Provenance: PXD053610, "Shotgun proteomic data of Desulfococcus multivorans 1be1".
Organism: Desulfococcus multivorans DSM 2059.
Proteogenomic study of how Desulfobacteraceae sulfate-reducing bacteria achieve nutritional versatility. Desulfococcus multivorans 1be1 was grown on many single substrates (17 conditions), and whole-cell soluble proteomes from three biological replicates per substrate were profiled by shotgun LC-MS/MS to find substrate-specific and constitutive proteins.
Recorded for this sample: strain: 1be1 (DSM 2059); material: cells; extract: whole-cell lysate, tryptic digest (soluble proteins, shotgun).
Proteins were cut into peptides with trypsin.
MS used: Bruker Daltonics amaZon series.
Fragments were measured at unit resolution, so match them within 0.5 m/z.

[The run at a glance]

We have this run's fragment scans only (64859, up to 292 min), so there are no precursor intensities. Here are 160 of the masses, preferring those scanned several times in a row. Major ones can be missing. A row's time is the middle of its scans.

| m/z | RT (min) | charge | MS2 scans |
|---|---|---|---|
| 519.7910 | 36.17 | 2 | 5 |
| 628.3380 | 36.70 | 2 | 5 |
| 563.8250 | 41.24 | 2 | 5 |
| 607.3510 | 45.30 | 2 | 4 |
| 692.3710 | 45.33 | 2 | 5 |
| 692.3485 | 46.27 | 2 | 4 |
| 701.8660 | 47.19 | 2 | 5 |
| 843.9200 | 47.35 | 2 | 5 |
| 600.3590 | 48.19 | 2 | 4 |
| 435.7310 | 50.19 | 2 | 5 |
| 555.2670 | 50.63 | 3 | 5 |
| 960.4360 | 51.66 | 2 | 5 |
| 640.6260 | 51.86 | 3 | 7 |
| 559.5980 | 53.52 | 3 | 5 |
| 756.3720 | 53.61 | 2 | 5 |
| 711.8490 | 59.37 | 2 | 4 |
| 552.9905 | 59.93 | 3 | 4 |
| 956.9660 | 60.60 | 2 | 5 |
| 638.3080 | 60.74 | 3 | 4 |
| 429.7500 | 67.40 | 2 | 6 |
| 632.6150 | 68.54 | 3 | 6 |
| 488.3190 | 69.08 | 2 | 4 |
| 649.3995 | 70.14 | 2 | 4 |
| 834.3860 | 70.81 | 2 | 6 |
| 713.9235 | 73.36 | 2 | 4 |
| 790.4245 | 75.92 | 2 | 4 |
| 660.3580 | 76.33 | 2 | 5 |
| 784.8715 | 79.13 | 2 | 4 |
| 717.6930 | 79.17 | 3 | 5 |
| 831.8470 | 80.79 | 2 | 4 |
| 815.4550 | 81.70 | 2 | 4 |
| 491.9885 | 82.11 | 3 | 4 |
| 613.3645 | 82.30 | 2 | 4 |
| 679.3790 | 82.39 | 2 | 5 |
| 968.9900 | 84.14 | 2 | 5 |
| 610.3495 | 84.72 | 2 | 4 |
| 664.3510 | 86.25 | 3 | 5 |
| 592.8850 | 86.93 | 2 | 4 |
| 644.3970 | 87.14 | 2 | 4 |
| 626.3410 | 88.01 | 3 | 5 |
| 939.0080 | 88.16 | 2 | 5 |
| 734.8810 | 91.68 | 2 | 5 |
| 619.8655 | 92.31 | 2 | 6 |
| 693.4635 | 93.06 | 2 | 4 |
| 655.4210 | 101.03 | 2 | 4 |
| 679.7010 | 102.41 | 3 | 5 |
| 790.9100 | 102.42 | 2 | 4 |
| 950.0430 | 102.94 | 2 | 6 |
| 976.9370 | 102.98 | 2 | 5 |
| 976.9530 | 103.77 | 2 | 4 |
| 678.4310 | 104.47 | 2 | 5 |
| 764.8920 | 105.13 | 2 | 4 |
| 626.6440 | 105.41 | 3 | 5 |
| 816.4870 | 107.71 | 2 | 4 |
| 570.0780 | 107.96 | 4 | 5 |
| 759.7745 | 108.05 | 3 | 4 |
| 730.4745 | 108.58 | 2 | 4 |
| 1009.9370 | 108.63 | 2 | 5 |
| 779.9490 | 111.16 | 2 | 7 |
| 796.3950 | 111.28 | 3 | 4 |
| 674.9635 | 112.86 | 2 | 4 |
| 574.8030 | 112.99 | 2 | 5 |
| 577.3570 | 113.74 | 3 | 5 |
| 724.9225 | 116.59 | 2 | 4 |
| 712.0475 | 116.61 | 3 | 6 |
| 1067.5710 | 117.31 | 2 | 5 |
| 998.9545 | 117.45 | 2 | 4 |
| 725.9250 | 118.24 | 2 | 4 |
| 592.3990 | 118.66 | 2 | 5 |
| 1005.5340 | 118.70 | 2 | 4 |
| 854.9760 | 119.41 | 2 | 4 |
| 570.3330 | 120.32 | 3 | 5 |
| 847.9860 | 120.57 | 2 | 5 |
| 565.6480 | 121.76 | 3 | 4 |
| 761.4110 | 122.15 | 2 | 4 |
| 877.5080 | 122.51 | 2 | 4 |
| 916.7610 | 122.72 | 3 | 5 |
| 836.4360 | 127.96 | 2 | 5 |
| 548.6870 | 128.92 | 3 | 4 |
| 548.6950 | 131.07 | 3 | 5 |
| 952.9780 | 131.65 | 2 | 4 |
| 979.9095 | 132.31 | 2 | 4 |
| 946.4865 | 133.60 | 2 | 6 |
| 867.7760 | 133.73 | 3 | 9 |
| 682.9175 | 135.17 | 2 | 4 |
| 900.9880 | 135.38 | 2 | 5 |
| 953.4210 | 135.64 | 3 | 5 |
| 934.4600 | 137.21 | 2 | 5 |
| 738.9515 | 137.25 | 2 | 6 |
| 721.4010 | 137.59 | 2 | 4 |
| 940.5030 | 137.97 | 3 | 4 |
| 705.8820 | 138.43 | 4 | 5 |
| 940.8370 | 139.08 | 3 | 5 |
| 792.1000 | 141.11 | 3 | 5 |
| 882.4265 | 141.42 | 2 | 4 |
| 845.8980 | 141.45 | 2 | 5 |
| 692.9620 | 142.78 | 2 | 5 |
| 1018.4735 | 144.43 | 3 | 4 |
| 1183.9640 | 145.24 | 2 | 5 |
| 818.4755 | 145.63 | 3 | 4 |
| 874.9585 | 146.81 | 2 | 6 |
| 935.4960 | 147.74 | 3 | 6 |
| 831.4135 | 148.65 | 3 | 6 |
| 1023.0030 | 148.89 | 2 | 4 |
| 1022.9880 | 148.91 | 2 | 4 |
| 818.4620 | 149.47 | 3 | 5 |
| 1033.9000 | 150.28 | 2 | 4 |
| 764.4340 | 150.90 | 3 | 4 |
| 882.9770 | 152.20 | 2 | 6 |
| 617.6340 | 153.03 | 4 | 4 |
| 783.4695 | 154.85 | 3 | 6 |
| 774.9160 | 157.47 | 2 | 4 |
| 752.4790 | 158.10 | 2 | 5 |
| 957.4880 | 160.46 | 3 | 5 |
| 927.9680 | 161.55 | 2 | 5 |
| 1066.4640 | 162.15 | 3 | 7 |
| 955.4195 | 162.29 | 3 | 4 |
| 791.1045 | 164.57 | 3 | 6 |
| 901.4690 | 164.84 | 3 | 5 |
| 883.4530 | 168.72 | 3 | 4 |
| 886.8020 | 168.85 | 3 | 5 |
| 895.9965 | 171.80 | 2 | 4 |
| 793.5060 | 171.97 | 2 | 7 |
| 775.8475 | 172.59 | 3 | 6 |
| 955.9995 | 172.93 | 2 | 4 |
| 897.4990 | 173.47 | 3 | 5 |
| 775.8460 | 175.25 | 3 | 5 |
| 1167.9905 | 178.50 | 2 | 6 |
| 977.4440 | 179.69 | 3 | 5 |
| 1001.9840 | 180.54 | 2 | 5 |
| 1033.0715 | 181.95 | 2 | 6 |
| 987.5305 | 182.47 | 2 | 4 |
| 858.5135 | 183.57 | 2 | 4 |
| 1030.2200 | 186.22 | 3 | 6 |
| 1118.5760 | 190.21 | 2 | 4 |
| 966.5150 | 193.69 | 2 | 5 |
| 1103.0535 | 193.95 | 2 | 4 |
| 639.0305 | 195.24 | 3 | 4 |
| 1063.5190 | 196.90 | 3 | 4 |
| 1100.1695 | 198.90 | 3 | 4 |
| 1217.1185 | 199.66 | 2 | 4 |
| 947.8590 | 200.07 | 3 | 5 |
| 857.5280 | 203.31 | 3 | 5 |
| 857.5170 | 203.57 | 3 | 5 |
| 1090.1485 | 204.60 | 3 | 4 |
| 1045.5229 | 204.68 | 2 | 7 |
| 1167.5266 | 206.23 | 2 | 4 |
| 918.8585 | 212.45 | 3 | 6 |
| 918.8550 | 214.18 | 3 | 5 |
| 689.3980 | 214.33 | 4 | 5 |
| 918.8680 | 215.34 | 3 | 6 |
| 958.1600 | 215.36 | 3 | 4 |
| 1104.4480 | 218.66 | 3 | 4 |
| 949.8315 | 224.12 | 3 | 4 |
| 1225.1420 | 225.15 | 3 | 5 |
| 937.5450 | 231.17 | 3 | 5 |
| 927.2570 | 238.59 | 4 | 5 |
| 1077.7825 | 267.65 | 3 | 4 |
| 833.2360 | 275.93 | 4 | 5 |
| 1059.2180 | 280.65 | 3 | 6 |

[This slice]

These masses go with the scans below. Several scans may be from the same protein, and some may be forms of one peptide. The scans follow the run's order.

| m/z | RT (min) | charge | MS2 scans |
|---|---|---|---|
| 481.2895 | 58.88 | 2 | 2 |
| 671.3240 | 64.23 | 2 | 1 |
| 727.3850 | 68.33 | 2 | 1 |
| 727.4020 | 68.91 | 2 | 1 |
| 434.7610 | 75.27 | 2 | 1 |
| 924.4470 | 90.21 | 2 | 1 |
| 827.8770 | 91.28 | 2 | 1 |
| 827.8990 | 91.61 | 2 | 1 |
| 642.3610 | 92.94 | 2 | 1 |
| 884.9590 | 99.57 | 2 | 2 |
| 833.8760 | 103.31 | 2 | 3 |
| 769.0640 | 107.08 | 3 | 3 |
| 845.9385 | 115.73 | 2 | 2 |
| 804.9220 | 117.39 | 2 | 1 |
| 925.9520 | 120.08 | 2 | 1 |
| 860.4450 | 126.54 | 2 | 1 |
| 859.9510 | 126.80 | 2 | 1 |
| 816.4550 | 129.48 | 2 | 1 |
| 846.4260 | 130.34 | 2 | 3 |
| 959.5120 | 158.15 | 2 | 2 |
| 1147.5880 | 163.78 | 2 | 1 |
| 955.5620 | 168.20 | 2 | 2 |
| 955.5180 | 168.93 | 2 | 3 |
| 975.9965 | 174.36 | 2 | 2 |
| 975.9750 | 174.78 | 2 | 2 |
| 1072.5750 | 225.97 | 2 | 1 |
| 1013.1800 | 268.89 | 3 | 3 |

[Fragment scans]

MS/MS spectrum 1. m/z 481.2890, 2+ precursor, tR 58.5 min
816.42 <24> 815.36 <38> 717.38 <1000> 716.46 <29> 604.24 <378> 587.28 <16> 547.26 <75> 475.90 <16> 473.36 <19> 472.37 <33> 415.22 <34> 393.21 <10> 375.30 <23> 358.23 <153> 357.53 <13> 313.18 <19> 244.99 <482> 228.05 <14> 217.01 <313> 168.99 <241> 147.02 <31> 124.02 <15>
Candidates:
1) TVTIATLDK, 0.65
2) another sequence or form, 0.35
Source protein: Methionine--tRNA ligase (metG, S7TE52), if the peptide is right
Labelled peaks: y1 (147.02), y2-NH3 (244.99), y3-NH3 (358.23), y3 (375.30), b4 (415.22), precursor-H2O++ (472.37), y5 (547.26), b6 (587.28), b8 (815.36), b8 isotope (816.42)

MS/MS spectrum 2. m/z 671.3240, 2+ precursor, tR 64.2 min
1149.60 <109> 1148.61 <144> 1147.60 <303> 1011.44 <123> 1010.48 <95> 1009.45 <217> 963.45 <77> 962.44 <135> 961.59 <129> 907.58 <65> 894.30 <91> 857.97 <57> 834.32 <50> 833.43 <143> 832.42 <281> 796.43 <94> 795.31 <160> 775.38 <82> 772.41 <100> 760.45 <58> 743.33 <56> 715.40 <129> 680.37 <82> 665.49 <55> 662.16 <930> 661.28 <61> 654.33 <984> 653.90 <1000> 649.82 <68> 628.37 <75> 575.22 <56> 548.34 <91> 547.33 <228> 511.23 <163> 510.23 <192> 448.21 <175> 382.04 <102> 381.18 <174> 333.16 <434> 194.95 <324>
Candidates:
1) GHWEGLDVDTGR, 0.99
Source protein: ABC-type transporter, periplasmic subunit family 3 (dsmv_3529, S7ULR5)
Labelled peaks: b2 (194.95), y3 (333.16), b3 (381.18), y4 (448.21), b4 (510.23), y5 (547.33), y5 isotope (548.34), b11-H2O++ (575.22), b6 (680.37), y7 (775.38), b7 (795.31), b7 isotope (796.43), y8 (832.42), y8 isotope (833.43), b8 (894.30), y9 (961.59), b9 (1009.45), b9 isotope (1010.48), y10 (1147.60), y10 isotope (1148.61)

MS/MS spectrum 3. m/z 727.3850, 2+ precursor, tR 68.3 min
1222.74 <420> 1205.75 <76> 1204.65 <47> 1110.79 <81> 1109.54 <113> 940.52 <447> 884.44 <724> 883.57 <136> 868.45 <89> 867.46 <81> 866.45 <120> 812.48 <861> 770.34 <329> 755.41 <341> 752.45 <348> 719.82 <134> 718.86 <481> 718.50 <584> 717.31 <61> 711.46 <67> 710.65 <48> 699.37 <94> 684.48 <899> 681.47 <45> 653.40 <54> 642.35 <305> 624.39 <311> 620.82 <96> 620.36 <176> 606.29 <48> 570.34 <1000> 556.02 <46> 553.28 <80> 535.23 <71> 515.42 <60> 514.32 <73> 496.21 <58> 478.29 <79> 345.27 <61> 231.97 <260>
Candidates:
1) LTEGLGAGANPQIGR, 0.99
Source protein: Cell division protein FtsZ (ftsZ, S7TCC0)
Labelled peaks: y2 (231.97), y3 (345.27), b5-H2O (496.21), b5 (514.32), y12++ (556.02), y5 (570.34), y13++ (620.36), b7-H2O (624.39), b7 (642.35), b8-H2O (681.47), y6 (684.48), b8 (699.37), precursor-H2O++ (718.50), b9-H2O (752.45), y7 (755.41), b9 (770.34), y8 (812.48), b10-H2O or y9-NH3 (866.45), y9 (883.57), b10 (884.44), y10 (940.52), b12 (1109.54), y12 (1110.79), b13-H2O (1204.65), b13-NH3 (1205.75), b13 (1222.74)

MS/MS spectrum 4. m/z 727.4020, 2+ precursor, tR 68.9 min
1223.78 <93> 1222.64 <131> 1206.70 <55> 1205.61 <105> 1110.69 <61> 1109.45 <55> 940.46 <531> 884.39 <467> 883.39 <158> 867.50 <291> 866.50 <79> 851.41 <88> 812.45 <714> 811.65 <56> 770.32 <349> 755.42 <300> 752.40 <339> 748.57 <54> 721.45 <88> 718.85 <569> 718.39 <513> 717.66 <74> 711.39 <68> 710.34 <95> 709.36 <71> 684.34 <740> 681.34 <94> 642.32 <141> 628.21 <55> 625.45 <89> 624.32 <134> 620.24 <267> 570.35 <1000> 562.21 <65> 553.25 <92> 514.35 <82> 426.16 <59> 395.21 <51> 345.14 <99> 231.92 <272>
Same precursor as scan 3. Shared peaks include scan 3's y5, y6, y7, y8, y9, y10, y12 and y13++.
Candidates:
1) LTEGLGAGANPQIGR, 0.99
Source protein: Cell division protein FtsZ (ftsZ, S7TCC0)
Labelled peaks: y2 (231.92), y3 (345.14), b5 (514.35), b6-H2O or y5-NH3 (553.25), y5 (570.35), y13++ (620.24), b7-H2O (624.32), b7 (642.32), b8-H2O (681.34), y6 (684.34), precursor-H2O++ (718.39), b9-H2O (752.40), y7 (755.42), b9 (770.32), y8 (812.45), b10-NH3 (867.50), y9 (883.39), b10 (884.39), y10 (940.46), b12 (1109.45), y12 (1110.69), b13-NH3 (1205.61), b13-NH3 isotope (1206.70), b13 (1222.64), b13 isotope (1223.78)

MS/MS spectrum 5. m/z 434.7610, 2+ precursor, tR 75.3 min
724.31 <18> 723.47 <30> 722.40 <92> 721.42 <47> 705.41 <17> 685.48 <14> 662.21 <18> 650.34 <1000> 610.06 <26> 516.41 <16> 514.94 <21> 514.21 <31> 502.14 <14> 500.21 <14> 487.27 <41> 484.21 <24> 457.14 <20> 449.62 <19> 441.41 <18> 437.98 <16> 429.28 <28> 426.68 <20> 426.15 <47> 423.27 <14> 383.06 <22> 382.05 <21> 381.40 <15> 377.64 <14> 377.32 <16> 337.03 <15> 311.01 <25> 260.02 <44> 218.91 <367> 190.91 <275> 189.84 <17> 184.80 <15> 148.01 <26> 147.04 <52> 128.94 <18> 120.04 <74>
Candidates:
1) FAYNIIK, 0.75
2) another sequence or form, 0.25
Source protein: ABC-type transporter, periplasmic subunit family 3 (dsmv_3529, S7ULR5), if the peptide is right
Labelled peaks: y1 (147.04), a2 (190.91), b2 (218.91), y2 (260.02), b3 (382.05), y4 (487.27), y5 (650.34), y6 (721.42), b6 (722.40), b6 isotope (723.47)

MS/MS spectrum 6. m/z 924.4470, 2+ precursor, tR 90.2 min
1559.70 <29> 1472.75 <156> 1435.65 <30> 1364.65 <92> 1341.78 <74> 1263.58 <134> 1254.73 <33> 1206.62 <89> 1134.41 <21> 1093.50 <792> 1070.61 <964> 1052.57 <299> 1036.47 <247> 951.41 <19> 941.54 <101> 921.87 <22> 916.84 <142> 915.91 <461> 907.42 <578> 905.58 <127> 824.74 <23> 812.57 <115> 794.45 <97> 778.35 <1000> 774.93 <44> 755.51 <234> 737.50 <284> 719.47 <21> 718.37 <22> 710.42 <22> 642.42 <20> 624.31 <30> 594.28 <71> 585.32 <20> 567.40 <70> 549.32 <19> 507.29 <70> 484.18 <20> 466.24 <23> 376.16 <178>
Candidates:
1) VTVIATGIGEEPSSMSNR, 0.99
Source protein: Cell division protein FtsZ (ftsZ, S7TCC0)
Labelled peaks: y3 (376.16), b5-H2O (466.24), y4 (507.29), b6-H2O (567.40), b6 (585.32), y5 (594.28), b7-H2O (624.31), b7 (642.42), y14++ (718.37), b8-H2O (737.50), b8 (755.51), y15++ (774.93), y7 (778.35), b9-H2O (794.45), b9 (812.57), y16++ (824.74), y8 (907.42), precursor-H2O++ (915.91), b10 (941.54), y9 (1036.47), b11-H2O (1052.57), b11 (1070.61), y10 (1093.50), y11 (1206.62), b13 (1254.73), y12 (1263.58), b14 (1341.78), y13 (1364.65), y14 (1435.65), b15 (1472.75), b16 (1559.70)

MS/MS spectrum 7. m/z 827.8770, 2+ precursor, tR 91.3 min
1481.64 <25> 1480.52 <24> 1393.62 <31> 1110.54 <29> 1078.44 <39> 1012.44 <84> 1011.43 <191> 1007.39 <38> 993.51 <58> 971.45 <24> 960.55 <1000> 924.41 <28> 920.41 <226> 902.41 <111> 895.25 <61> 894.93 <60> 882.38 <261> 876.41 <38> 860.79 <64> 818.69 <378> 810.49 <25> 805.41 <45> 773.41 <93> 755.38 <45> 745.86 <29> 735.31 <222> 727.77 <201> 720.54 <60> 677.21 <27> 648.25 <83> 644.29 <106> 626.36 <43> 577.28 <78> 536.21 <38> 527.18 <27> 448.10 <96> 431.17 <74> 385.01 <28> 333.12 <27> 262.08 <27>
Candidates:
1) SLTDQVEFSAEDASR, 0.99
Source protein: 2-isopropylmalate synthase (leuA, S7U726)
Labelled peaks: y2 (262.08), y3 (333.12), y4-NH3 (431.17), y4 (448.10), b5-H2O (527.18), y5 (577.28), b6-H2O (626.36), b6 (644.29), y6 (648.25), y12++ (677.21), y13++ (727.77), y7 (735.31), b7-H2O (755.38), b7 (773.41), precursor-H2O++ (818.69), y8 (882.38), b8-H2O (902.41), b8 (920.41), y9-H2O (993.51), b9 (1007.39), y9 (1011.43), y9 isotope (1012.44), b10 (1078.44), y10 (1110.54), b13 (1393.62), b14 (1480.52), b14 isotope (1481.64)

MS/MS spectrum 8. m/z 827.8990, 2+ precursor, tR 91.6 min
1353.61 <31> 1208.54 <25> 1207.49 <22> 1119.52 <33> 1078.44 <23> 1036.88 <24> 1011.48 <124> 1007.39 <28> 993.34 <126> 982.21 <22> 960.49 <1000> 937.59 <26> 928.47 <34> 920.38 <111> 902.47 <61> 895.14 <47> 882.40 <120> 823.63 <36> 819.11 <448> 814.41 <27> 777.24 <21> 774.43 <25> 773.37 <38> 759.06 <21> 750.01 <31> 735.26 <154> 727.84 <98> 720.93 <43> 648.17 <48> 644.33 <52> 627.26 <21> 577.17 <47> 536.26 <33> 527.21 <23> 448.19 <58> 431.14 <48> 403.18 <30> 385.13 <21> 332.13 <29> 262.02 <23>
The same precursor as scan 7 and at about the same time. Recurring here: that scan's y2, y4, y5, y6, y7, y8, y9 and y13++.
Candidates:
1) SLTDQVEFSAEDASR, 0.99
Source protein: 2-isopropylmalate synthase (leuA, S7U726)
Labelled peaks: y2 (262.02), y4-NH3 (431.14), y4 (448.19), b5-H2O (527.21), y5 (577.17), b6-NH3 (627.26), b6 (644.33), y6 (648.17), y13++ (727.84), y7 (735.26), b7 (773.37), precursor-H2O++ (819.11), y8 (882.40), b8-H2O (902.47), b8 (920.38), y9-H2O (993.34), b9 (1007.39), y9 (1011.48), b10 (1078.44), b11 (1207.49), y12 (1353.61)

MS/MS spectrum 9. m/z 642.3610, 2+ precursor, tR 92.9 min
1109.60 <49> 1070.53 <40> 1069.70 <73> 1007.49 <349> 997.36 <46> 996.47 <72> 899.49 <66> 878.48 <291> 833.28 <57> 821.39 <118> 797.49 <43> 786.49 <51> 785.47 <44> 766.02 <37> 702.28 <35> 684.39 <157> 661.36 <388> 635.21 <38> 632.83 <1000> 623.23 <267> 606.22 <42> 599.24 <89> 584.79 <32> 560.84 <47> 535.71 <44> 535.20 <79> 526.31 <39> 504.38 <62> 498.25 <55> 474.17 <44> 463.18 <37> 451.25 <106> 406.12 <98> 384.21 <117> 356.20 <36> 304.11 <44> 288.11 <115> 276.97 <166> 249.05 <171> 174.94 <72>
Candidates:
1) NVGINTPLGLER with an M+1 precursor, 0.99
Source protein: ABC-type transporter, periplasmic subunit family 3 (dsmv_3529, S7ULR5)
Labelled peaks: y2 (304.11), a4 (356.20), b4 (384.21), y4 (474.17), b5 (498.25), y10-H2O++ (526.31), y10++ (535.20), y11++ (584.79), b6 (599.24), precursor-H2O++ (632.83), y6 (684.39), y7 (785.47), y8 (899.49), y10 (1069.70), y10 isotope (1070.53)

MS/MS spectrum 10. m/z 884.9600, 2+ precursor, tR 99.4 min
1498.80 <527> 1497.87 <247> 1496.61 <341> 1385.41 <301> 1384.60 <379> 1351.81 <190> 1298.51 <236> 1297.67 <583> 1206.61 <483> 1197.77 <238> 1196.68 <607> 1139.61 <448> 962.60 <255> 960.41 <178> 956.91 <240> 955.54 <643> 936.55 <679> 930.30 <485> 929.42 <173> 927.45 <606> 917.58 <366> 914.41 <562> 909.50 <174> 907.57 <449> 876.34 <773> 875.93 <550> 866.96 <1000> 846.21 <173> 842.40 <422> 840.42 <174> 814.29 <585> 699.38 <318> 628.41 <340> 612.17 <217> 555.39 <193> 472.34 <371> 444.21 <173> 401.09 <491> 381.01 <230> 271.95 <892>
Candidates:
1) IAISSTGPDLDAQVEPR, 0.99
Source protein: Dinitrogenase iron-molybdenum cofactor biosynthesis protein (dsmv_0584, S7UPE8)
Labelled peaks: y2 (271.95), y3 (401.09), a5 (444.21), b5 (472.34), b6-H2O (555.39), b7-H2O (612.17), y5 (628.41), y6 (699.38), y7 (814.29), b9 (842.40), precursor-H2O++ (876.34), y8-H2O (909.50), y8 (927.45), b10 (955.54), y10 (1139.61), y11 (1196.68), y11 isotope (1197.77), y12 (1297.67), y12 isotope (1298.51), b14-NH3 (1351.81), y13 (1384.60), y13 isotope (1385.41), b15 (1497.87)

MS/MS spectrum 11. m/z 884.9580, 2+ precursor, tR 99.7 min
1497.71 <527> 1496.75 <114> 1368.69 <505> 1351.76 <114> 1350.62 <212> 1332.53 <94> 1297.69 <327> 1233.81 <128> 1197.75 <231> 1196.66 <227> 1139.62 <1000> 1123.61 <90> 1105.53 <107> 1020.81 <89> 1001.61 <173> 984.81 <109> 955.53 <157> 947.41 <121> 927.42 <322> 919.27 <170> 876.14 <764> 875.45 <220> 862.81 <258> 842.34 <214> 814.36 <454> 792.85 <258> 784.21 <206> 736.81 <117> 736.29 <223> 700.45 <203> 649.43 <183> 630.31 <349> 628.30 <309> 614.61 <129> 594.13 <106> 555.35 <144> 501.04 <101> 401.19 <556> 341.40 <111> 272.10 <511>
The same precursor as scan 10 and at about the same time. Recurring here: scan 10's y2, y3, y5, y7, y8, y10, y11 and y12.
Candidates:
1) IAISSTGPDLDAQVEPR, 0.99
Source protein: Dinitrogenase iron-molybdenum cofactor biosynthesis protein (dsmv_0584, S7UPE8)
Labelled peaks: y2 (272.10), y3 (401.19), b6-H2O (555.35), y5 (628.30), b7 (630.31), y12++ (649.43), y14++ (736.29), y15++ (792.85), y7 (814.36), b9 (842.34), precursor-H2O++ (876.14), y8 (927.42), b10 (955.53), b12-H2O (1123.61), y10 (1139.62), y11 (1196.66), y12 (1297.69), b14-H2O (1350.62), b14-H2O isotope (1351.76), b14 (1368.69), b15 (1497.71)

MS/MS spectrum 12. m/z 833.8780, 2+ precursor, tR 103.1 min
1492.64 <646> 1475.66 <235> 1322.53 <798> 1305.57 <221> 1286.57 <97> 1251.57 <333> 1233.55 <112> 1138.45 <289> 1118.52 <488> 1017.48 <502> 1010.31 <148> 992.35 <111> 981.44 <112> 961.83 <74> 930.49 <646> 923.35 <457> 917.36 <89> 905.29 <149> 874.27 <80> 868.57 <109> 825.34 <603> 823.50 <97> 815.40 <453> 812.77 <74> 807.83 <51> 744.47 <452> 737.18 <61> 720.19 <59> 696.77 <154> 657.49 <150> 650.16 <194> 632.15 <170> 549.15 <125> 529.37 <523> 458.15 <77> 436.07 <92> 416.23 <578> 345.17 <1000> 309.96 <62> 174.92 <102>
Candidates:
1) C(+57.02)DC(+57.02)LTSDASQLAGIR, 0.99
Source protein: ABC-type transporter, periplasmic subunit family 3 (dsmv_3529, S7ULR5)
Labelled peaks: y1 (174.92), y3 (345.17), y4 (416.23), b3 (436.07), y5 (529.37), b4 (549.15), b5-H2O (632.15), b5 (650.16), y6 (657.49), y13++ (696.77), b6-NH3 (720.19), b6 (737.18), y7 (744.47), y8 (815.40), precursor-H2O++ (825.34), b8-H2O (905.29), b8 (923.35), y9 (930.49), b9-H2O (992.35), b9 (1010.31), y10 (1017.48), y11 (1118.52), b10 (1138.45), b11-H2O (1233.55), b11 (1251.57), b12-NH3 (1305.57), b12 (1322.53), b14-NH3 (1475.66), b14 (1492.64)

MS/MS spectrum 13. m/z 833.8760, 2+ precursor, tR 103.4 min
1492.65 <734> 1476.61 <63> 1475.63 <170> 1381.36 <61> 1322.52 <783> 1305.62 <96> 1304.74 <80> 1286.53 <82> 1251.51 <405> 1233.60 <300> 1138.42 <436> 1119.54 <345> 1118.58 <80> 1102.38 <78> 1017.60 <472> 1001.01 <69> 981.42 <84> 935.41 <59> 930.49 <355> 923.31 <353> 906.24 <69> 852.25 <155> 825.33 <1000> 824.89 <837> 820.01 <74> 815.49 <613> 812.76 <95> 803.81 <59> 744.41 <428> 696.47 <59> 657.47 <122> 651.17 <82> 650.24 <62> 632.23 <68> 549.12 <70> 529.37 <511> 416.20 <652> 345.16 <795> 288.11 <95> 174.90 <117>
The same precursor as scan 12 and at about the same time. Shared peaks include that scan's y5, y6, y7, y8, y9, y10, y11 and y13++.
Candidates:
1) C(+57.02)DC(+57.02)LTSDASQLAGIR, 0.99
Source protein: ABC-type transporter, periplasmic subunit family 3 (dsmv_3529, S7ULR5)
Labelled peaks: y2 (288.11), y3 (345.16), y4 (416.20), y5 (529.37), b4 (549.12), b5-H2O (632.23), b5 (650.24), y6 (657.47), y13++ (696.47), y7 (744.41), y8 (815.49), precursor-H2O++ (825.33), b7 (852.25), b8-NH3 (906.24), b8 (923.31), y9 (930.49), y10 (1017.60), y11 (1118.58), b10 (1138.42), b11 (1251.51), b12-NH3 (1305.62), b12 (1322.52), b14-NH3 (1475.63), b14-NH3 isotope (1476.61), b14 (1492.65)

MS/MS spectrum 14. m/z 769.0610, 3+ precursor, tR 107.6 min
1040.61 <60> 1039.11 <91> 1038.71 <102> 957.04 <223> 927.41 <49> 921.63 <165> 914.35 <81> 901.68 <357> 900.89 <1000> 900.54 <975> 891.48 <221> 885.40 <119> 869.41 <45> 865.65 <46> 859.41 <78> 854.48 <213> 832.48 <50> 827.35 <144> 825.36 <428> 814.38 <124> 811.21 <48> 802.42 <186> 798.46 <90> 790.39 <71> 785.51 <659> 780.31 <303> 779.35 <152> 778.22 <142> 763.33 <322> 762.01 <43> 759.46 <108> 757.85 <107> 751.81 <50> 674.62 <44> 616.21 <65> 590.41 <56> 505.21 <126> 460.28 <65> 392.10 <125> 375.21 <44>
Candidates:
1) NNYLPVTTGIHTEQIYPTSR with an M+1 precursor, 0.80
2) another sequence or form, 0.20
Source protein: 2-isopropylmalate synthase (leuA, S7U726), if the peptide is right
Labelled peaks: b3-NH3 (375.21), b3 (392.10), y4 (460.28), b4 (505.21), y10++ (616.21), y13++ (751.81), b7 or y14++ (802.42), b15-H2O++ (832.48), b8-H2O (885.40), y16-H2O++ (891.48), y16++ (900.89), y17++ (957.04), y18++ (1038.71)

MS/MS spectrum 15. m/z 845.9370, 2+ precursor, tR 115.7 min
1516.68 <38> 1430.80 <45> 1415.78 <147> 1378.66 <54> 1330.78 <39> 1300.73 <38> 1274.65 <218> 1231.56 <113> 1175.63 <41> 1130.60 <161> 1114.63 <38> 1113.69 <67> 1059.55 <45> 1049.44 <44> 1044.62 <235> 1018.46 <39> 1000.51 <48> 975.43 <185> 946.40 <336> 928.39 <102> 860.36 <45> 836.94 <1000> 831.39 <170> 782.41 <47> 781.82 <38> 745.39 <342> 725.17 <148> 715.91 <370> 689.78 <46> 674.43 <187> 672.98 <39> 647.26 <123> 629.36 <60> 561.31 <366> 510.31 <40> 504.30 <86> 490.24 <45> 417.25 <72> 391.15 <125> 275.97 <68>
Candidates:
1) FLGVTEGNGAALGLDEK, 0.99
Source protein: ABC-type transporter, periplasmic subunit family 3 (dsmv_3529, S7ULR5)
Labelled peaks: y3 (391.15), b4 (417.25), a5 (490.24), y4 (504.30), y5 (561.31), b6-H2O (629.36), b6 (647.26), y6 (674.43), y15++ (715.91), y7 (745.39), precursor-H2O++ (836.94), b10-H2O (928.39), b10 (946.40), b11-NH3 (1000.51), y11 (1044.62), b12-NH3 (1113.69), b12-NH3 isotope (1114.63), b12 (1130.60), y13 (1274.65), b14 (1300.73), b15 (1415.78), y15 (1430.80), a16 (1516.68)

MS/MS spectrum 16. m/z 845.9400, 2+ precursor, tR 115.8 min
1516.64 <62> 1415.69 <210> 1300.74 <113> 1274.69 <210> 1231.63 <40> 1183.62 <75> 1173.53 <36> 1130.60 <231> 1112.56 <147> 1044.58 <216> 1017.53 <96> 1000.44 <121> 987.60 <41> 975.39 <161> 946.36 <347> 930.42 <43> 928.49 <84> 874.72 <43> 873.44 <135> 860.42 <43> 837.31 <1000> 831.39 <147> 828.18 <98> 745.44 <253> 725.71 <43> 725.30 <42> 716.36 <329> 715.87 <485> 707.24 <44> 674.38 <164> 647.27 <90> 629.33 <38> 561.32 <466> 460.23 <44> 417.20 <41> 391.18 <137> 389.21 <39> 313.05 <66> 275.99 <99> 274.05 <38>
Same precursor as scan 15 and at about the same time. Shared peaks include scan 15's b15, y3, y5, y6, y7, y11, y13 and y15++.
Candidates:
1) FLGVTEGNGAALGLDEK, 0.99
Source protein: ABC-type transporter, periplasmic subunit family 3 (dsmv_3529, S7ULR5)
Labelled peaks: y2 (275.99), a4 (389.21), y3 (391.18), b4 (417.20), y5 (561.32), b6-H2O (629.33), b6 (647.27), y6 (674.38), y15++ (715.87), y7 (745.44), precursor-H2O++ (837.31), y9 (873.44), b10-H2O (928.49), b10 (946.36), y10 (987.60), b11-NH3 (1000.44), b11 (1017.53), y11 (1044.58), b12-H2O (1112.56), b12 (1130.60), y12 (1173.53), y13 (1274.69), b14 (1300.74), b15 (1415.69)

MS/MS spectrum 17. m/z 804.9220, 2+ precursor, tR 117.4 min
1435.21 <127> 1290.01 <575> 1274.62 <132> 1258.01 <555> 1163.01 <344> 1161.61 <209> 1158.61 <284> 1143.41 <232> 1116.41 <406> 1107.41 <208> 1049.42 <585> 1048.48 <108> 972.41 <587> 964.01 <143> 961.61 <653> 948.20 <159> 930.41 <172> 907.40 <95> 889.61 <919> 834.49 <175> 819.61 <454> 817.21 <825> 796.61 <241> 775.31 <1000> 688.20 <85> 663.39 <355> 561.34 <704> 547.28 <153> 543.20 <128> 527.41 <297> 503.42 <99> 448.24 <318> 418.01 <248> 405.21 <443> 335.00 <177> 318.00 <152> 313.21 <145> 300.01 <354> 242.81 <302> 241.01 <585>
Candidates:
1) FTALQSGEIDVLC(+57.02)R, 0.99
Source protein: ABC-type transporter, periplasmic subunit family 3 (dsmv_3529, S7ULR5)
Labelled peaks: y2-NH3 (318.00), y2 (335.00), a4 (405.21), y3 (448.24), b5-H2O (543.20), y4 (547.28), b5 (561.34), b7-NH3 (688.20), y6 (775.31), b8 (834.49), b9-NH3 (930.41), y8 (961.61), y9 (1048.48), b11-H2O (1143.41), y10-H2O (1158.61), b11 (1161.61), b12 (1274.62), y11 (1290.01)

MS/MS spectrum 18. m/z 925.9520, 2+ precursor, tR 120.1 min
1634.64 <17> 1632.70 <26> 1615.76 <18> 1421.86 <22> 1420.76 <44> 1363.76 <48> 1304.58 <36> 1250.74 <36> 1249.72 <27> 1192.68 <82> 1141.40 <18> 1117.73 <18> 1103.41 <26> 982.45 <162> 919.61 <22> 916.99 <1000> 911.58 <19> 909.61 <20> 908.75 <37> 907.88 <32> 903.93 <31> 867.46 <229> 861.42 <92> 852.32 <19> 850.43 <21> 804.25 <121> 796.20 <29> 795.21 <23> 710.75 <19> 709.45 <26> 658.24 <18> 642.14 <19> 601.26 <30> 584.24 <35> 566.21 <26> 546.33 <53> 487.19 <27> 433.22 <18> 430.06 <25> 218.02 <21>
Candidates:
1) GADWGNGPIDSAYNTIAK with an M+1 precursor, 0.99
Source protein: 2-isopropylmalate synthase (leuA, S7U726)
Labelled peaks: b4 (430.06), b5 (487.19), y5 (546.33), b6-NH3 (584.24), b6 (601.26), b7 (658.24), y6 (709.45), y15++ (804.25), y16++ (861.42), y8 (867.46), y9 (982.45), y11 (1192.68), y12 (1249.72), b13 (1304.58), y13 (1363.76), y14 (1420.76), y14 isotope (1421.86), b16-NH3 (1615.76), b16 (1632.70)

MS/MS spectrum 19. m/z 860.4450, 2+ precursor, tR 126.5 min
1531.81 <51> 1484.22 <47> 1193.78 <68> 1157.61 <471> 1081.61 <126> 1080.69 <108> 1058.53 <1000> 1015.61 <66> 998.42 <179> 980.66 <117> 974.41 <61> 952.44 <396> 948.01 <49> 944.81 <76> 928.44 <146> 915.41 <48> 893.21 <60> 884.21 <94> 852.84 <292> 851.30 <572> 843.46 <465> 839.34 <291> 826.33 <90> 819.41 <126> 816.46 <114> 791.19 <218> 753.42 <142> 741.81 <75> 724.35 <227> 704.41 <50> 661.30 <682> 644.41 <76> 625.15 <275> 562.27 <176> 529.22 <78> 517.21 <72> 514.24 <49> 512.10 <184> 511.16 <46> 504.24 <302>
Candidates:
1) YLDGIVPGISEAAEER with an M+1 precursor, 0.90
Source protein: Methionine--tRNA ligase (metG, S7TE52)
Labelled peaks: y4 (504.24), b5 (562.27), b6-NH3 (644.41), b6 (661.30), y6 (704.41), y7 (791.19), precursor-H2O++ (851.30), b9 (928.44), b10 (1015.61), y10 (1058.53), y11 (1157.61)

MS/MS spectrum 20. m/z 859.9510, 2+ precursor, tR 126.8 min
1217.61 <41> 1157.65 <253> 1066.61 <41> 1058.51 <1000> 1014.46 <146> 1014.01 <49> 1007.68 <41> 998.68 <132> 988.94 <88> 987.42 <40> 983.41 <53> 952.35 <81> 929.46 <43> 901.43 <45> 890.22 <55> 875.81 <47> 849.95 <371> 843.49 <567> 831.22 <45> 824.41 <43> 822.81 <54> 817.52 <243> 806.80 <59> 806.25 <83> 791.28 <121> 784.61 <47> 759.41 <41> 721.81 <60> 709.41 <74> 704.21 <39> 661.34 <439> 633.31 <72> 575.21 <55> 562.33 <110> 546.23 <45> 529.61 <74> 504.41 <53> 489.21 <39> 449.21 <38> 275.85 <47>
Candidates:
1) YLDGIVPGISEAAEER, 0.99
Source protein: Methionine--tRNA ligase (metG, S7TE52)
Labelled peaks: b4 (449.21), y4 (504.41), b5 (562.33), y5 (575.21), a6 (633.31), b6 (661.34), y6 (704.21), y14++ (721.81), y7 (791.28), y10 (1058.51), y11 (1157.65)

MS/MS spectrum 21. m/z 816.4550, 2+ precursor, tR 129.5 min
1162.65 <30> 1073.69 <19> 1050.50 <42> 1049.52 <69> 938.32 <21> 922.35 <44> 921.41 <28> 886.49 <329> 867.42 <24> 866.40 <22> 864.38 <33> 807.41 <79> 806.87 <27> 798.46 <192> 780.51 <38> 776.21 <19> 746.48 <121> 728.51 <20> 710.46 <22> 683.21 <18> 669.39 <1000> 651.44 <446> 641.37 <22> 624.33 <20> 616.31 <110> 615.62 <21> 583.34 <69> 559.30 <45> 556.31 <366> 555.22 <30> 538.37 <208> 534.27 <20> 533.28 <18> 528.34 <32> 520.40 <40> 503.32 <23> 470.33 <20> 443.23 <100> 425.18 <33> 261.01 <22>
Candidates:
1) IVSGLIYPVMPDTAR, 0.90
Source protein: Methionine--tRNA ligase (metG, S7TE52)
Labelled peaks: b5 (470.33), y5 (559.30), b6 (583.34), y13++ (710.46), b7-H2O (728.51), b7 (746.48), precursor-H2O++ (807.41), y8 (886.49), y9 (1049.52), y9 isotope (1050.50), b10 (1073.69), y10 (1162.65)

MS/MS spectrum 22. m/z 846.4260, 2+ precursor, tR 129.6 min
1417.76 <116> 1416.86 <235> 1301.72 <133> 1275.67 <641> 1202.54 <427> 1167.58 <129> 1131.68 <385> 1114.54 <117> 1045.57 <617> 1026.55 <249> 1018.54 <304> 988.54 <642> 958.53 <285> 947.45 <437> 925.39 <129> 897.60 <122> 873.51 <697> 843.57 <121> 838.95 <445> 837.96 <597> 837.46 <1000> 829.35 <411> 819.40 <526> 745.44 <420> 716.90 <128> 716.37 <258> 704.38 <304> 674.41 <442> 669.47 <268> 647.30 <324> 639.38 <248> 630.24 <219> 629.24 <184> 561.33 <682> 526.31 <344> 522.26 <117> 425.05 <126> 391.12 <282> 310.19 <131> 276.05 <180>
Against scan 16, this peptide measures about 0.97 Da heavier. Shared peaks include scan 16's b6, y2, y3, y5, y6, y7 and y9.
Candidates:
1) FLGVTEGN(+0.98)GAALGLDEK, 0.99
Source protein: ABC-type transporter, periplasmic subunit family 3 (dsmv_3529, S7ULR5)
Labelled peaks: y2 (276.05), y3 (391.12), y5 (561.33), b6-H2O or y13-H2O++ (629.24), b6 (647.30), y6 (674.41), b7 (704.38), y15++ (716.37), y7 (745.44), b8 (819.40), precursor-H2O++ (837.46), y9 (873.51), b10 (947.45), y10 (988.54), b11 (1018.54), y11 (1045.57), b12-NH3 (1114.54), b12 (1131.68), y13 (1275.67), b14 (1301.72), b15 (1416.86), b15 isotope (1417.76)

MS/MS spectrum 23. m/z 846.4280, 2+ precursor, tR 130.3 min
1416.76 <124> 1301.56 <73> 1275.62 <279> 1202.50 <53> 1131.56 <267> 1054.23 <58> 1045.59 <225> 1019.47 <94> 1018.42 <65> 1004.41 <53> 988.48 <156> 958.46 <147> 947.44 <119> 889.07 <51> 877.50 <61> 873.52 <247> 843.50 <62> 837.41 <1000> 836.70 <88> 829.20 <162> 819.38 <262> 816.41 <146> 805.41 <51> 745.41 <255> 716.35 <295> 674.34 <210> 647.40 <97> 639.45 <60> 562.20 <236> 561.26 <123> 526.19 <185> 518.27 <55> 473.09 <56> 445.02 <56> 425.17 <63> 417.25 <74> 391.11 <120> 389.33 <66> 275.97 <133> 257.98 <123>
The same precursor as scan 22. Shared peaks include scan 22's y5, y6, y7, y9, y10, y11, y13 and y15++.
Candidates:
1) FLGVTEGN(+0.98)GAALGLDEK, 0.99
Source protein: ABC-type transporter, periplasmic subunit family 3 (dsmv_3529, S7ULR5)
Labelled peaks: y2 (275.97), a4 (389.33), y3 (391.11), b4 (417.25), b5 (518.27), y5 (561.26), b6 (647.40), y6 (674.34), y15++ (716.35), y7 (745.41), y8 (816.41), b8 (819.38), precursor-H2O++ (837.41), y9 (873.52), b10 (947.44), y10 (988.48), b11 (1018.42), y11 (1045.59), b12 (1131.56), y13 (1275.62), b14 (1301.56), b15 (1416.76)

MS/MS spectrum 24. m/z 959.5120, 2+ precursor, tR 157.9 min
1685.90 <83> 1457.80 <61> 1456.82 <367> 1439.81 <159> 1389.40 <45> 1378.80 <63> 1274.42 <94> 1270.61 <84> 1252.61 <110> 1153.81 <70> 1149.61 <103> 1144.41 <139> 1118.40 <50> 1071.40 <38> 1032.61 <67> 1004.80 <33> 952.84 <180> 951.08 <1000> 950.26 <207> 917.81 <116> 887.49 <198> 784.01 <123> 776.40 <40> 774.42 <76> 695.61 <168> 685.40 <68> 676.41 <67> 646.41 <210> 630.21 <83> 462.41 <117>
Candidates:
1) GVNFIVANTDLQALDLSK, 0.90
Source protein: Cell division protein FtsZ (ftsZ, S7TCC0)
Labelled peaks: y4 (462.41), b6 (630.21), y6 (646.41), y13-H2O++ (685.40), y7 (774.42), y8 (887.49), precursor-H2O++ (950.26), b11 (1144.41), y12-H2O (1270.61), b14-NH3 (1439.81), b14 (1456.82), b14 isotope (1457.80)

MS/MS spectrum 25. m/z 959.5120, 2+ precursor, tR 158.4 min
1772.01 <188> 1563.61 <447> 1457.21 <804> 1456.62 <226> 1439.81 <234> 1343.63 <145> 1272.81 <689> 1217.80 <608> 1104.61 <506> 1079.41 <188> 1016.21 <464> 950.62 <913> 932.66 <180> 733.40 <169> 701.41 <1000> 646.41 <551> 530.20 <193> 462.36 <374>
The same precursor as scan 24 and at about the same time. The peaks in common include scan 24's b14, y4 and y6.
Candidates:
1) GVNFIVANTDLQALDLSK, 0.90
Source protein: Cell division protein FtsZ (ftsZ, S7TCC0)
Labelled peaks: y4 (462.36), y6 (646.41), b7 (701.41), precursor-H2O++ (950.62), y11 (1217.80), b12 (1272.81), b13 (1343.63), b14-NH3 (1439.81), b14 (1456.62), b17 (1772.01)

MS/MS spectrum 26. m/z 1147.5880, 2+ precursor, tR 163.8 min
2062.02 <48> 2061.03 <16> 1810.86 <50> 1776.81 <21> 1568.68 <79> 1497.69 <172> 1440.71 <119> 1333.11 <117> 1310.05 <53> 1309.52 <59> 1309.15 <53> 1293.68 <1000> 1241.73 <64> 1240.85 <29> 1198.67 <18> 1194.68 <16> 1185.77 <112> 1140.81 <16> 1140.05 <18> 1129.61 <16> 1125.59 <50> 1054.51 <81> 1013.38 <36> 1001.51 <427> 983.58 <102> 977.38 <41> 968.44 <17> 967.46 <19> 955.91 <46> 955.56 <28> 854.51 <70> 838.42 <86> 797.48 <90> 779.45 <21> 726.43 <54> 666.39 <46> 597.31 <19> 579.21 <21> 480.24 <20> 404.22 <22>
Candidates:
1) LGVDVLEAGFPAASEGDFDAVSK, 0.99
Source protein: 2-isopropylmalate synthase (leuA, S7U726)
Labelled peaks: y4 (404.22), b6 (597.31), y6 (666.39), b7 (726.43), b8-H2O (779.45), b8 (797.48), y8 (838.42), b9 (854.51), y19++ (955.56), y9 (967.46), b10-H2O (983.58), b10 (1001.51), y10 (1054.51), y11 (1125.59), b13 (1240.85), y13 (1293.68), y14 (1440.71), y15 (1497.69), y16 (1568.68), y18 (1810.86), b21 (2061.03)

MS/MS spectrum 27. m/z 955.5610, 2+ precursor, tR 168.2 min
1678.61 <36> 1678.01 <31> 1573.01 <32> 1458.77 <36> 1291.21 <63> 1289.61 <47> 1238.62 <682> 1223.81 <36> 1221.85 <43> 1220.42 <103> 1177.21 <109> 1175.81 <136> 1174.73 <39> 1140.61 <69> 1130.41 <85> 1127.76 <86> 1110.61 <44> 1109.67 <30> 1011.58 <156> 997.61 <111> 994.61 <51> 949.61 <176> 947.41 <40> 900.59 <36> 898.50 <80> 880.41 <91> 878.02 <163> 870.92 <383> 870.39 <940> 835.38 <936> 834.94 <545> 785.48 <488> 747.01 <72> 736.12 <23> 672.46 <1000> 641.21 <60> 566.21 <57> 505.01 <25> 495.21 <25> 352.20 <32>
Candidates:
1) AVAPNPADYIILPEVISK, 0.90
Source protein: ABC-type transporter, periplasmic subunit family 3 (dsmv_3529, S7ULR5)
Labelled peaks: y6 (672.46), y7 (785.48), y15++ (835.38), y16++ (870.39), y8-H2O (880.41), y8 (898.50), y9-NH3 (994.61), y9 (1011.58), y10 (1174.73), b12 (1238.62), y11 (1289.61)

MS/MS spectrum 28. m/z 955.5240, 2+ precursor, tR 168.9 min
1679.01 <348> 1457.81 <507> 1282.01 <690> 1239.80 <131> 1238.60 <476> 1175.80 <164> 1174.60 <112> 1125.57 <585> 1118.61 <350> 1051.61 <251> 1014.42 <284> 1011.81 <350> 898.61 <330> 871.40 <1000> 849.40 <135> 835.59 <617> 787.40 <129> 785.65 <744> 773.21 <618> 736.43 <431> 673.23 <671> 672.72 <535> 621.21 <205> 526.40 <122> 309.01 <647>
The same precursor as scan 27. Shared peaks include that scan's b12, y7, y8, y9 and y10.
Candidates:
1) AVAPNPADYIILPEVISK, 0.90
Source protein: ABC-type transporter, periplasmic subunit family 3 (dsmv_3529, S7ULR5)
Labelled peaks: b7 (621.21), b8 (736.43), y7 (785.65), y8 (898.61), y9 (1011.81), b11 (1125.57), y10 (1174.60), b12 (1238.60), y13 (1457.81)

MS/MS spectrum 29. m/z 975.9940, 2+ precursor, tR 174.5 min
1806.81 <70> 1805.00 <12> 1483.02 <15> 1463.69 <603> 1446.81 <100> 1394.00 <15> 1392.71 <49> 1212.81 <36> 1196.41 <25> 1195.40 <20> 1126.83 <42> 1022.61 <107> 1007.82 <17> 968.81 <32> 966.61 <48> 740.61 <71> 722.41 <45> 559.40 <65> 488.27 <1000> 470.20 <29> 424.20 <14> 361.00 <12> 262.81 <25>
Candidates:
1) GLNALWTDGGLMYAPPFK, 0.90
Source protein: ABC-type transporter, periplasmic subunit family 3 (dsmv_3529, S7ULR5)
Labelled peaks: y4-H2O (470.20), y4 (488.27), y5 (559.40), y6 (722.41), y8 (966.61), y11 (1195.40), b12-NH3 (1212.81), b13 (1392.71), b14-NH3 (1446.81), b14 (1463.69), b17 (1805.00)

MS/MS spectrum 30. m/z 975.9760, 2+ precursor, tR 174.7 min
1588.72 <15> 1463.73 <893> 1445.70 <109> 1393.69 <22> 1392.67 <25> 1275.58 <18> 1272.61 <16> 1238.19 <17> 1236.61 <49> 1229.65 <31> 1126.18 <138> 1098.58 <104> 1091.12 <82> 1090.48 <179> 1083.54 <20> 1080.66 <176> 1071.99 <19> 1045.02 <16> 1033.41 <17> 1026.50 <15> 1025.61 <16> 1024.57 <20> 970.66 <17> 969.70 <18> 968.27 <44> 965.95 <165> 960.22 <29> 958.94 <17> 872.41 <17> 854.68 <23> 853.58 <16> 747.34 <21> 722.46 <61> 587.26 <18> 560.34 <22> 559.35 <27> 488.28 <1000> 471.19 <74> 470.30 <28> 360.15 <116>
Same precursor as scan 29 and at about the same time. Shared peaks include scan 29's b13, b14, y4, y5 and y6.
Candidates:
1) GLNALWTDGGLMYAPPFK, 0.90
Source protein: ABC-type transporter, periplasmic subunit family 3 (dsmv_3529, S7ULR5)
Labelled peaks: y4-H2O (470.30), y4-NH3 (471.19), y4 (488.28), y5 (559.35), y6 (722.46), y10 (1080.66), b11 (1098.58), b12 (1229.65), b13 (1392.67), b13 isotope (1393.69), b14-H2O (1445.70), b14 (1463.73)

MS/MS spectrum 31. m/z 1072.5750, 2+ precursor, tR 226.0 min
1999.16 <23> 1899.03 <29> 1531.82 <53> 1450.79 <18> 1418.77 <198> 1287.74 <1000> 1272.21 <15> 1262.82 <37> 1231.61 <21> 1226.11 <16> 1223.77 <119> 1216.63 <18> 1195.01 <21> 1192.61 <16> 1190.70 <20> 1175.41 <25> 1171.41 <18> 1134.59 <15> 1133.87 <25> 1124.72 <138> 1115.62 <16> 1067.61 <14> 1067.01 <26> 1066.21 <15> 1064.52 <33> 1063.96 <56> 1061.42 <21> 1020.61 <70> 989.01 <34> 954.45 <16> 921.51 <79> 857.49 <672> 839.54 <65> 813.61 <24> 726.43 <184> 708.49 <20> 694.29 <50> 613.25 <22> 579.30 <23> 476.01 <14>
Candidates:
1) GITDLILMPGLVNLDFADVK, 0.99
Source protein: Cell division protein FtsZ (ftsZ, S7TCC0)
Labelled peaks: y5 (579.30), b6 (613.25), y6 (694.29), b7-H2O (708.49), b7 (726.43), b8-H2O (839.54), b8 (857.49), y8 (921.51), y9 (1020.61), y10-H2O (1115.62), b11 (1124.72), y11 (1190.70), b12 (1223.77), y12 (1287.74), y13 (1418.77), b14 (1450.79), y14 (1531.82), b18 (1899.03)

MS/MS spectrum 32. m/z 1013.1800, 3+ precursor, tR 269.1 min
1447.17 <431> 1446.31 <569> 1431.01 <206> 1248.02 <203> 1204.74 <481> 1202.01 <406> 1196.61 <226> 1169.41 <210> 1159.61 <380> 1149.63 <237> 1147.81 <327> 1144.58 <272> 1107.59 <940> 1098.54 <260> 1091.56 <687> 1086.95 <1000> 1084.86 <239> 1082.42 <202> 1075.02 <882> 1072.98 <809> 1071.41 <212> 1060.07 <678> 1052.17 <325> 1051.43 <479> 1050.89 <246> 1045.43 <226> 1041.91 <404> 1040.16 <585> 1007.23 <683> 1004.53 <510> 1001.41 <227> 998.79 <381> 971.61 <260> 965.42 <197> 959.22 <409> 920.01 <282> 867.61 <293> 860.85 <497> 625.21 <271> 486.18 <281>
Candidates:
1) DIVDYAVLAMINAEELGITSANVDEMLK, 0.60
2) another sequence or form, 0.40
Source protein: ABC-type transporter, periplasmic subunit family 3 (dsmv_3529, S7ULR5), if the peptide is right
Labelled peaks: y16++ (860.85), precursor-H2O+++ (1007.23), b20++ (1060.07), y20++ (1075.02), b10 (1091.56), y10 (1107.59), b23++ (1202.01), b11 (1204.74), b27++ (1446.31)

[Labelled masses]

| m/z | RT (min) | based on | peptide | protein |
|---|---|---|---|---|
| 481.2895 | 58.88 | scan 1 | TVTIATLDK (uncertain) | metG, if the peptide is right |
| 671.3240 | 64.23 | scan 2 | GHWEGLDVDTGR | ABC-type transporter, periplasmic subunit family 3 (S7ULR5) |
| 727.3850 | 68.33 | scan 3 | LTEGLGAGANPQIGR | ftsZ |
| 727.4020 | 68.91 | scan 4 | LTEGLGAGANPQIGR | ftsZ |
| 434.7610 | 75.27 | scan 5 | FAYNIIK (uncertain) | ABC-type transporter, periplasmic subunit family 3 (S7ULR5), if the peptide is right |
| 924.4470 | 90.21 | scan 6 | VTVIATGIGEEPSSMSNR | ftsZ |
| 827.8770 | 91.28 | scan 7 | SLTDQVEFSAEDASR | leuA |
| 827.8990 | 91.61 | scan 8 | SLTDQVEFSAEDASR | leuA |
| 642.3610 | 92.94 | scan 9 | NVGINTPLGLER with an M+1 precursor | ABC-type transporter, periplasmic subunit family 3 (S7ULR5) |
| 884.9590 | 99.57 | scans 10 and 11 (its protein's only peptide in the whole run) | IAISSTGPDLDAQVEPR | Dinitrogenase iron-molybdenum cofactor biosynthesis protein (S7UPE8) (rests on one peptide) |
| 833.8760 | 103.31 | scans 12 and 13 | C(+57.02)DC(+57.02)LTSDASQLAGIR | ABC-type transporter, periplasmic subunit family 3 (S7ULR5) |
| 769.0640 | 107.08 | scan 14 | NNYLPVTTGIHTEQIYPTSR with an M+1 precursor (uncertain) | leuA, if the peptide is right |
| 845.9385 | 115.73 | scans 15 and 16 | FLGVTEGNGAALGLDEK | ABC-type transporter, periplasmic subunit family 3 (S7ULR5) |
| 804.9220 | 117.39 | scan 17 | FTALQSGEIDVLC(+57.02)R | ABC-type transporter, periplasmic subunit family 3 (S7ULR5) |
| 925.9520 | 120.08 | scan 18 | GADWGNGPIDSAYNTIAK with an M+1 precursor | leuA |
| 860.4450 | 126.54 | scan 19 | YLDGIVPGISEAAEER with an M+1 precursor | metG |
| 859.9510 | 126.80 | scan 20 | YLDGIVPGISEAAEER | metG |
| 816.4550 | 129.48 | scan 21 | IVSGLIYPVMPDTAR | metG |
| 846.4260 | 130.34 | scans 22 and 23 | FLGVTEGN(+0.98)GAALGLDEK | ABC-type transporter, periplasmic subunit family 3 (S7ULR5) |
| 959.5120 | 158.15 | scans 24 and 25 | GVNFIVANTDLQALDLSK | ftsZ |
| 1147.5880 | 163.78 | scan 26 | LGVDVLEAGFPAASEGDFDAVSK | leuA |
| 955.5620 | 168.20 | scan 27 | AVAPNPADYIILPEVISK | ABC-type transporter, periplasmic subunit family 3 (S7ULR5) |
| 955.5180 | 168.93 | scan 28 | AVAPNPADYIILPEVISK | ABC-type transporter, periplasmic subunit family 3 (S7ULR5) |
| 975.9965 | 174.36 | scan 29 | GLNALWTDGGLMYAPPFK | ABC-type transporter, periplasmic subunit family 3 (S7ULR5) |
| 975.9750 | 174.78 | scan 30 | GLNALWTDGGLMYAPPFK | ABC-type transporter, periplasmic subunit family 3 (S7ULR5) |
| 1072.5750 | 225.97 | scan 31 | GITDLILMPGLVNLDFADVK | ftsZ |
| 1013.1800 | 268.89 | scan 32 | DIVDYAVLAMINAEELGITSANVDEMLK (uncertain) | ABC-type transporter, periplasmic subunit family 3 (S7ULR5), if the peptide is right |

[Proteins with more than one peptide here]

- Scans 2, 9, 12, 13, 15, 16, 17, 22, 23, 27, 28, 29 and 30: 7 peptides of ABC-type transporter, periplasmic subunit family 3 (dsmv_3529, S7ULR5). These scans cover residues 56-67, 91-104, 193-225, 277-293 and 312-341 of its 341 residues. Scans 5 and 32 may belong here too.
- Scans 3, 4, 6, 24, 25 and 31: 4 peptides of Cell division protein FtsZ (ftsZ, S7TCC0). These scans cover residues 37-54, 65-79, 196-215 and 309-326 of its 416 residues.
- Scans 7, 8, 18 and 26: 3 peptides of 2-isopropylmalate synthase (leuA, S7U726). These scans cover residues 38-60, 131-145 and 420-437 of its 513 residues. Scan 14 may belong here too.
- Scans 19, 20 and 21: 2 peptides of Methionine--tRNA ligase (metG, S7TE52). These scans cover residues 366-381 and 459-473 of its 649 residues. Scan 1 may belong here too.